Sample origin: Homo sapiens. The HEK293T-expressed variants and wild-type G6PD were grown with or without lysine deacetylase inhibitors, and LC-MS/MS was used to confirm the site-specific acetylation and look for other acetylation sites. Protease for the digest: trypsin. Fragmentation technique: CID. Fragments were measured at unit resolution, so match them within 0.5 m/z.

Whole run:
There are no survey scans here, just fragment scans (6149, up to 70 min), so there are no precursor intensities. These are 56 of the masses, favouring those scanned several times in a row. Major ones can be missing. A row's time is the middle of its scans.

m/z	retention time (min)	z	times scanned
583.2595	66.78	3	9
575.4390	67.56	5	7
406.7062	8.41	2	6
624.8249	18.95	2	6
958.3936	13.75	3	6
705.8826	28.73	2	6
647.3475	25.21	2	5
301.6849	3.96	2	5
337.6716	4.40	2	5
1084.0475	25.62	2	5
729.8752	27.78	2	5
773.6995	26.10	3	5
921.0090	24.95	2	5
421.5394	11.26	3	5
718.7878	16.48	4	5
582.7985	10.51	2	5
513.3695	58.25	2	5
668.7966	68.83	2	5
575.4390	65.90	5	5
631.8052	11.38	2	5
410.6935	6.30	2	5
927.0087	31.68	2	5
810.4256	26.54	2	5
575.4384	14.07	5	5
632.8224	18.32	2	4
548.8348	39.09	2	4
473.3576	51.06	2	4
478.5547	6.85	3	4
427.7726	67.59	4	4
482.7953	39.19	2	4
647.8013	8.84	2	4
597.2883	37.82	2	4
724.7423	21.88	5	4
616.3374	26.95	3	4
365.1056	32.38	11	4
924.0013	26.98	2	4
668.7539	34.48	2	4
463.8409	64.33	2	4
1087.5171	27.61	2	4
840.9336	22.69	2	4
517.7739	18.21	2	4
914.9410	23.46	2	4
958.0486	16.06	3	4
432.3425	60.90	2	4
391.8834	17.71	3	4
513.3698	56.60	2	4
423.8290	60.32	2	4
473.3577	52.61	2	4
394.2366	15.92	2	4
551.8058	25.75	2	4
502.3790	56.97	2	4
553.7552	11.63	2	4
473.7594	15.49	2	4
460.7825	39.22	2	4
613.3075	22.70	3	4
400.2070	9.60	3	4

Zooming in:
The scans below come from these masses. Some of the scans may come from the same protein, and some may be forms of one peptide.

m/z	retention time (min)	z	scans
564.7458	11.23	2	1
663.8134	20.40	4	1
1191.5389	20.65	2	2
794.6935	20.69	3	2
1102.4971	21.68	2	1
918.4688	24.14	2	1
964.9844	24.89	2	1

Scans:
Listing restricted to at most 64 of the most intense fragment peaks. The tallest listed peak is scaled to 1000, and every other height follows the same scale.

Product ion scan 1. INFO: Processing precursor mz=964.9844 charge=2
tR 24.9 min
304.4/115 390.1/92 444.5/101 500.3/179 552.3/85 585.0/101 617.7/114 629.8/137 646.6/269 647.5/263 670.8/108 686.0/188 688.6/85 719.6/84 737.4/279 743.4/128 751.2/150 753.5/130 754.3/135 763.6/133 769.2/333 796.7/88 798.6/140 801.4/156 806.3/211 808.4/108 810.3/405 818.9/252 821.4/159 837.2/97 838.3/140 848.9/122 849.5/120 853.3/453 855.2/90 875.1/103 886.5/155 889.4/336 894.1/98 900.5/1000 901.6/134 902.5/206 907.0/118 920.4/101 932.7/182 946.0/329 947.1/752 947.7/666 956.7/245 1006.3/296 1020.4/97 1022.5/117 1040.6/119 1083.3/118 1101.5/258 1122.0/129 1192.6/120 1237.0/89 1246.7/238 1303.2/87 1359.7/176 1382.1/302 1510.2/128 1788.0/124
Proposed sequence: GSTTATFAAVVLYVEN[Deamidated]ER
Confidence in the match: favoured
Alternative assignments: none close
Protein: Glucose-6-phosphate 1-dehydrogenase (G6PD, P11413), if the peptide is right
Peak annotations:
304.4/115[y2] 390.1/92[a5] 444.5/101[?] 500.3/179[?] 552.3/85[?] 585.0/101[?] 617.7/114[?] 629.8/137[?] 646.6/269[?] 647.5/263[?] 670.8/108[?] 686.0/188[?] 688.6/85[?] 719.6/84[?] 737.4/279[b8] 743.4/128[?] 751.2/150[?] 753.5/130[?] 754.3/135[?] 763.6/133[?] 769.2/333[?] 796.7/88[?] 798.6/140[?] 801.4/156[?] 806.3/211[?] 808.4/108[b9] 810.3/405[y6] 818.9/252[?] 821.4/159[?] 837.2/97[?] 838.3/140[?] 848.9/122[?] 849.5/120[?] 853.3/453[?] 855.2/90[?] 875.1/103[?] 886.5/155[?] 889.4/336[b10-18] 894.1/98[?] 900.5/1000[?] 901.6/134[?] 902.5/206[?] 907.0/118[?] 920.4/101[?] 932.7/182[?] 946.0/329[?] 947.1/752[?] 947.7/666[?] 956.7/245[?] 1006.3/296[?] 1020.4/97[?] 1022.5/117[y8] 1040.6/119[?] 1083.3/118[?] 1101.5/258[?] 1122.0/129[?] 1192.6/120[y10] 1237.0/89[?] 1246.7/238[y11-17] 1303.2/87[?] 1359.7/176[?] 1382.1/302[b14] 1510.2/128[?] 1788.0/124[?]

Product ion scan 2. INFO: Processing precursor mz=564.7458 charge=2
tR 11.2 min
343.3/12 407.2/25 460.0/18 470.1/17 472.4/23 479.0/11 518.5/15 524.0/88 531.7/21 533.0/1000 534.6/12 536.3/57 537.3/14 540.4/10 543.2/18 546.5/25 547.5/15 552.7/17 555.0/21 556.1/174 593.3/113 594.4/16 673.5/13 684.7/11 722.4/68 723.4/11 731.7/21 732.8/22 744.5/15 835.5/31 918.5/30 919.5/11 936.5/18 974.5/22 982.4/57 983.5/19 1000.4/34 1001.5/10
Proposed sequence: GPTEADELM[Oxidation]K with a sodium ion in place of a proton (+21.982 Da) (unlocalised)
Confidence in the match: probable
Alternative assignments: none close
Protein: Glucose-6-phosphate 1-dehydrogenase (G6PD, P11413)
Peak annotations:
343.3/12[?] 407.2/25[y3] 460.0/18[?] 470.1/17[?] 472.4/23[?] 479.0/11[?] 518.5/15[?] 524.0/88[?] 531.7/21[?] 533.0/1000[?] 534.6/12[?] 536.3/57[y4] 537.3/14[y4 isotope] 540.4/10[?] 543.2/18[?] 546.5/25[?] 547.5/15[?] 552.7/17[?] 555.0/21[?] 556.1/174[precursor-18^2+] 593.3/113[b6] 594.4/16[b6 isotope] 673.5/13[?] 684.7/11[?] 722.4/68[b7] 723.4/11[b7 isotope] 731.7/21[?] 732.8/22[?] 744.5/15[?] 835.5/31[b8] 918.5/30[?] 919.5/11[?] 936.5/18[?] 974.5/22[y8] 982.4/57[b9] 983.5/19[b9 isotope] 1000.4/34[?] 1001.5/10[?]

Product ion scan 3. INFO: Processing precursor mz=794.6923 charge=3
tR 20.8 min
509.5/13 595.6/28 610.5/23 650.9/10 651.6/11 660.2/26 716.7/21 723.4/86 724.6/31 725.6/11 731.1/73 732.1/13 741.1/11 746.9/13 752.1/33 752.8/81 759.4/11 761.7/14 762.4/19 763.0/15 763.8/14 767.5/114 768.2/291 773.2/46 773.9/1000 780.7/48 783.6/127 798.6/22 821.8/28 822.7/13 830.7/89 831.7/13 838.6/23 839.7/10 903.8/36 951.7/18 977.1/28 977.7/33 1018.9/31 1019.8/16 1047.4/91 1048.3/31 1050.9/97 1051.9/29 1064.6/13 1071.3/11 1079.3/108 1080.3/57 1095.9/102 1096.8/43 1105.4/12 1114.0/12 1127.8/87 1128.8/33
Proposed sequence: unknown

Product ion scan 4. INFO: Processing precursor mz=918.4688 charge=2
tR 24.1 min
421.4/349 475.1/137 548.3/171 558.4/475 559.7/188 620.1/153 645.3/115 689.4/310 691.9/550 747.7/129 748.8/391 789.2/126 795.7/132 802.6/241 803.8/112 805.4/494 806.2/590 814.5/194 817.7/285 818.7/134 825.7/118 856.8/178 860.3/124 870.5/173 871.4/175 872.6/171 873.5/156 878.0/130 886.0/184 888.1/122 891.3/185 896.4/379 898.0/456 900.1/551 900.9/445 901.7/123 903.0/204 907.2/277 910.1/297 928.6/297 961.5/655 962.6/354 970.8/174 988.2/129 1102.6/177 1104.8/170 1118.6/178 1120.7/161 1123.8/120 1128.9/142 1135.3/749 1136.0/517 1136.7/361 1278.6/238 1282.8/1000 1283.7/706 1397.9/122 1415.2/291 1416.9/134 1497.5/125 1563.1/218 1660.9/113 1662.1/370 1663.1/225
Proposed sequence: LILDVFC[Propionamide]GSQMHFVR
Confidence in the match: probable
Alternative assignments: none close
Protein: Glucose-6-phosphate 1-dehydrogenase (G6PD, P11413)
Peak annotations:
421.4/349[y3] 475.1/137[?] 548.3/171[?] 558.4/475[y4] 559.7/188[?] 620.1/153[?] 645.3/115[?] 689.4/310[y5] 691.9/550[?] 747.7/129[?] 748.8/391[y12^2+] 789.2/126[?] 795.7/132[?] 802.6/241[?] 803.8/112[?] 805.4/494[y13^2+] 806.2/590[?] 814.5/194[?] 817.7/285[y6] 818.7/134[y6 isotope] 825.7/118[?] 856.8/178[?] 860.3/124[?] 870.5/173[?] 871.4/175[?] 872.6/171[?] 873.5/156[?] 878.0/130[?] 886.0/184[?] 888.1/122[?] 891.3/185[?] 896.4/379[?] 898.0/456[?] 900.1/551[?] 900.9/445[?] 901.7/123[?] 903.0/204[?] 907.2/277[?] 910.1/297[?] 928.6/297[?] 961.5/655[y8] 962.6/354[y8 isotope] 970.8/174[?] 988.2/129[?] 1102.6/177[?] 1104.8/170[?] 1118.6/178[y9-17] 1120.7/161[?] 1123.8/120[?] 1128.9/142[?] 1135.3/749[y9] 1136.0/517[?] 1136.7/361[?] 1278.6/238[b11] 1282.8/1000[y10] 1283.7/706[y10 isotope] 1397.9/122[?] 1415.2/291[?] 1416.9/134[?] 1497.5/125[?] 1563.1/218[?] 1660.9/113[?] 1662.1/370[b14] 1663.1/225[b14 isotope]

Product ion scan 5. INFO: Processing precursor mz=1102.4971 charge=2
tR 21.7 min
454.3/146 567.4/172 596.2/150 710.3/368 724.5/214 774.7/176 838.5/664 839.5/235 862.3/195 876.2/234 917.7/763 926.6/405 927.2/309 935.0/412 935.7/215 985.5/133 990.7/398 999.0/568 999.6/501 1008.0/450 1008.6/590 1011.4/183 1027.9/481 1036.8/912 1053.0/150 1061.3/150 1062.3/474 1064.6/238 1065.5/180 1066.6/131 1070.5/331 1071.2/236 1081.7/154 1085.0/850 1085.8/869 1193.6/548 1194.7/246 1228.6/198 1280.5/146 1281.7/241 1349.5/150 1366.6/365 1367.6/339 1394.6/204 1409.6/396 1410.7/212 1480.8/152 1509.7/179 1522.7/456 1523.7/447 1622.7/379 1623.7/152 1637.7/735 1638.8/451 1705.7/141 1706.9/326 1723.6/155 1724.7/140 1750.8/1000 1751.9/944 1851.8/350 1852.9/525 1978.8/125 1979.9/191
Proposed sequence: KPGM[Oxidation]FFNPEESELDLTYGN
Confidence in the match: probable
Alternative assignments: KP[Oxidation]GMFFNPEESELDLTYGN [outside chance]
The peaks do not settle the modification site.
Protein: Glucose-6-phosphate 1-dehydrogenase (G6PD, P11413)
Peak annotations under the best match:
454.3/146[y4] 567.4/172[y5] 596.2/150[?] 710.3/368[?] 724.5/214[b6] 774.7/176[?] 838.5/664[b7] 839.5/235[b7 isotope] 862.3/195[?] 876.2/234[?] 917.7/763[?] 926.6/405[b16^2+] 927.2/309[?] 935.0/412[?] 935.7/215[?] 985.5/133[?] 990.7/398[?] 999.0/568[?] 999.6/501[?] 1008.0/450[b17^2+] 1008.6/590[?] 1011.4/183[y9] 1027.9/481[?] 1036.8/912[?] 1053.0/150[?] 1061.3/150[?] 1062.3/474[?] 1064.6/238[b9] 1065.5/180[b9 isotope] 1066.6/131[?] 1070.5/331[?] 1071.2/236[?] 1081.7/154[?] 1085.0/850[?] 1085.8/869[?] 1193.6/548[b10] 1194.7/246[b10 isotope] 1228.6/198[?] 1280.5/146[b11] 1281.7/241[?] 1349.5/150[?] 1366.6/365[y12] 1367.6/339[y12 isotope] 1394.6/204[?] 1409.6/396[b12] 1410.7/212[b12 isotope] 1480.8/152[y13] 1509.7/179[?] 1522.7/456[b13] 1523.7/447[b13 isotope] 1622.7/379[?] 1623.7/152[?] 1637.7/735[b14] 1638.8/451[b14 isotope] 1705.7/141[?] 1706.9/326[?] 1723.6/155[?] 1724.7/140[?] 1750.8/1000[b15] 1751.9/944[b15 isotope] 1851.8/350[b16] 1852.9/525[?] 1978.8/125[y17] 1979.9/191[?]

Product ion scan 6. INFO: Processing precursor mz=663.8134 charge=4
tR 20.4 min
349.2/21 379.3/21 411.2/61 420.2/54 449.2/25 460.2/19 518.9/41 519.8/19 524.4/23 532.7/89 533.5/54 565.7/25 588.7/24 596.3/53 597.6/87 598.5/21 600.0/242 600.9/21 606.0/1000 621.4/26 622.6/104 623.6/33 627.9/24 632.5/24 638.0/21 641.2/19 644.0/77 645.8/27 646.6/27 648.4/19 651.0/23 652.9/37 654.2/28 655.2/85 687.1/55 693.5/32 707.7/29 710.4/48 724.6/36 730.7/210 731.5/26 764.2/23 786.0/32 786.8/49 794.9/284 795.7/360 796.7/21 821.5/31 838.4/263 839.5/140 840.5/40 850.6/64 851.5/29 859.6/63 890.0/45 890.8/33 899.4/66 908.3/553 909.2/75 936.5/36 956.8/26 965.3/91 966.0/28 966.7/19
Proposed sequence: KPGM[Oxidation]FFNPEESELDLTYGN[Deamidated]RYK
Confidence in the match: favoured
Alternative assignments: KP[Oxidation]GMFFNPEESELDLTYGN[Deamidated]RYK [outside chance]
The peaks do not settle the modification site.
Protein: Glucose-6-phosphate 1-dehydrogenase (G6PD, P11413), if the peptide is right
Peak annotations under the best match:
349.2/21[?] 379.3/21[?] 411.2/61[?] 420.2/54[?] 449.2/25[?] 460.2/19[?] 518.9/41[?] 519.8/19[?] 524.4/23[?] 532.7/89[b9^2+] 533.5/54[?] 565.7/25[?] 588.7/24[?] 596.3/53[?] 597.6/87[b10^2+] 598.5/21[?] 600.0/242[y15-18^3+ or y15-17^3+] 600.9/21[?] 606.0/1000[y15^3+] 621.4/26[?] 622.6/104[y10^2+] 623.6/33[?] 627.9/24[?] 632.5/24[?] 638.0/21[?] 641.2/19[?] 644.0/77[?] 645.8/27[?] 646.6/27[?] 648.4/19[?] 651.0/23[?] 652.9/37[?] 654.2/28[?] 655.2/85[?] 687.1/55[?] 693.5/32[?] 707.7/29[?] 710.4/48[?] 724.6/36[?] 730.7/210[y12^2+] 731.5/26[?] 764.2/23[?] 786.0/32[?] 786.8/49[?] 794.9/284[y13^2+] 795.7/360[?] 796.7/21[?] 821.5/31[?] 838.4/263[b7] 839.5/140[b7 isotope] 840.5/40[?] 850.6/64[?] 851.5/29[?] 859.6/63[?] 890.0/45[?] 890.8/33[?] 899.4/66[?] 908.3/553[y15^2+] 909.2/75[?] 936.5/36[?] 956.8/26[?] 965.3/91[y16^2+] 966.0/28[?] 966.7/19[?]

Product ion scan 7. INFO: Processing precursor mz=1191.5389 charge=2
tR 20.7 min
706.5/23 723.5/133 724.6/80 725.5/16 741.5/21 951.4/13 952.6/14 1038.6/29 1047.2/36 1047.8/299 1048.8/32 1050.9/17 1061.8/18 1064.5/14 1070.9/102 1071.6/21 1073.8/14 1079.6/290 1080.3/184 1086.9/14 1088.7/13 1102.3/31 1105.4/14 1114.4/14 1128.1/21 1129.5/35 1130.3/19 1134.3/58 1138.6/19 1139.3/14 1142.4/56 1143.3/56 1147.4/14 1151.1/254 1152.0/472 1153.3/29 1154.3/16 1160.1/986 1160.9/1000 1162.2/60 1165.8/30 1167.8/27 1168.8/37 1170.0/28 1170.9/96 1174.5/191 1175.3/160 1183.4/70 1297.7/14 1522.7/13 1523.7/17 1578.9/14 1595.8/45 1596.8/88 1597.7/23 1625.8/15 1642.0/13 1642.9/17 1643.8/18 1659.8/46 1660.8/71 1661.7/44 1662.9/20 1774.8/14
Proposed sequence: KPGM[Oxidation]FFNPEESELDLTYGNR with a sodium ion in place of a proton (+21.982 Da); the site is not settled
Confidence in the match: outside chance
Alternative assignments: none close
Protein: Glucose-6-phosphate 1-dehydrogenase (G6PD, P11413), if the peptide is right
Peak annotations:
706.5/23[?] 723.5/133[y6] 724.6/80[?] 725.5/16[?] 741.5/21[?] 951.4/13[?] 952.6/14[?] 1038.6/29[?] 1047.2/36[?] 1047.8/299[b18^2+] 1048.8/32[?] 1050.9/17[?] 1061.8/18[?] 1064.5/14[?] 1070.9/102[?] 1071.6/21[?] 1073.8/14[?] 1079.6/290[?] 1080.3/184[y9] 1086.9/14[?] 1088.7/13[?] 1102.3/31[?] 1105.4/14[?] 1114.4/14[?] 1128.1/21[?] 1129.5/35[?] 1130.3/19[?] 1134.3/58[?] 1138.6/19[?] 1139.3/14[?] 1142.4/56[?] 1143.3/56[?] 1147.4/14[?] 1151.1/254[?] 1152.0/472[?] 1153.3/29[?] 1154.3/16[?] 1160.1/986[?] 1160.9/1000[?] 1162.2/60[?] 1165.8/30[?] 1167.8/27[y10] 1168.8/37[?] 1170.0/28[?] 1170.9/96[?] 1174.5/191[?] 1175.3/160[?] 1183.4/70[?] 1297.7/14[?] 1522.7/13[?] 1523.7/17[?] 1578.9/14[?] 1595.8/45[?] 1596.8/88[?] 1597.7/23[?] 1625.8/15[?] 1642.0/13[?] 1642.9/17[?] 1643.8/18[?] 1659.8/46[b14] 1660.8/71[?] 1661.7/44[?] 1662.9/20[?] 1774.8/14[?]

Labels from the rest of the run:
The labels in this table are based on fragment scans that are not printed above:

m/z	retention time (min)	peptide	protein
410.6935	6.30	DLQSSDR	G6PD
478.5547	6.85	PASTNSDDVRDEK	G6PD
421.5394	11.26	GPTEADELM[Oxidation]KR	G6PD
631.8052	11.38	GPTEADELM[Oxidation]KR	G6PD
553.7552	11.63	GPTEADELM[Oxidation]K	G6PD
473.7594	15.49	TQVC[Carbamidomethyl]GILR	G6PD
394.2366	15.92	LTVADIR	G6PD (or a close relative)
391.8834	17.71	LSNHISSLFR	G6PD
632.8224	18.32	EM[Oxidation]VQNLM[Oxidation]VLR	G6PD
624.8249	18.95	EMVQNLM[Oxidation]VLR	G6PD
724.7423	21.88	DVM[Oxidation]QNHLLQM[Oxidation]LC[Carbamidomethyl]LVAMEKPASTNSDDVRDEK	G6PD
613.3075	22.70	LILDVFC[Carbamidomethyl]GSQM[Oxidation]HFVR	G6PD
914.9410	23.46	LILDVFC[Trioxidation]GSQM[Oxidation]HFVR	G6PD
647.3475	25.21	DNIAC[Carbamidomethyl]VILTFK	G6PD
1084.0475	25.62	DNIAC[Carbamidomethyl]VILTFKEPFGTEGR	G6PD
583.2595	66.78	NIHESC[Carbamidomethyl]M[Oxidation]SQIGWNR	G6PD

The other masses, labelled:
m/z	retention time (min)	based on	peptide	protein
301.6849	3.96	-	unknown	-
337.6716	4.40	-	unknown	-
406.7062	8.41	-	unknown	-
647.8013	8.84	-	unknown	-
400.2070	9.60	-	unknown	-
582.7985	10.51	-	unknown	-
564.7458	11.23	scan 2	GPTEADELM[Oxidation]K and a sodium ion in place of a proton (+21.982 Da), position not fixed by the fragments	G6PD
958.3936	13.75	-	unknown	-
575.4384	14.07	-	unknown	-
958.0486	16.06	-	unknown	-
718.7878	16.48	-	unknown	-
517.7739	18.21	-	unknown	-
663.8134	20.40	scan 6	KPGM[Oxidation]FFNPEESELDLTYGN[Deamidated]RYK (uncertain)	G6PD, if the peptide is right
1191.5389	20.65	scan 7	KPGM[Oxidation]FFNPEESELDLTYGNR with a sodium ion in place of a proton (+21.982 Da) (unlocalised) (only a guess)	G6PD, if the peptide is right
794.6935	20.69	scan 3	unknown	-
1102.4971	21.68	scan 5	KPGM[Oxidation]FFNPEESELDLTYGN (site uncertain)	G6PD
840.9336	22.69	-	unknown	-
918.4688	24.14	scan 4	LILDVFC[Propionamide]GSQMHFVR	G6PD
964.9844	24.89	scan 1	GSTTATFAAVVLYVEN[Deamidated]ER (uncertain)	G6PD, if the peptide is right
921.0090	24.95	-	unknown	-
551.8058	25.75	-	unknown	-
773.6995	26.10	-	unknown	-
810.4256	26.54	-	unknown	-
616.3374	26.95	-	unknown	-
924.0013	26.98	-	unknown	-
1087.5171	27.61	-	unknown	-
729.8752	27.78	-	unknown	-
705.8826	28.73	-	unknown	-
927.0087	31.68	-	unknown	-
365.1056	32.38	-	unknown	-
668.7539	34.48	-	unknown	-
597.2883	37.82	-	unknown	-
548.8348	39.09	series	likely a PEG-type polymer or detergent, one of a series with steps of C2H4O	-
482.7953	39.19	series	likely a PEG-type polymer or detergent, one of a series with steps of C2H4O	-
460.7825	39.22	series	likely a PEG-type polymer or detergent, one of a series with steps of C2H4O	-
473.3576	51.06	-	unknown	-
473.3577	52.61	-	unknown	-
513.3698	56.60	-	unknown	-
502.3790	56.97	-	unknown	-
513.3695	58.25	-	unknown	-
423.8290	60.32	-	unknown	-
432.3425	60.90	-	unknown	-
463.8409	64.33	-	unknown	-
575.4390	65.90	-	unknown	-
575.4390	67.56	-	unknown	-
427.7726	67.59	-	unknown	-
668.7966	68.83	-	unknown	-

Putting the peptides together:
- Scans 2, 4 and 5: 3 peptides of Glucose-6-phosphate 1-dehydrogenase (G6PD, P11413). These scans cover residues 408-426, 440-454 and 488-497 of its 515 residues. Scans 1, 6 and 7 may belong here too.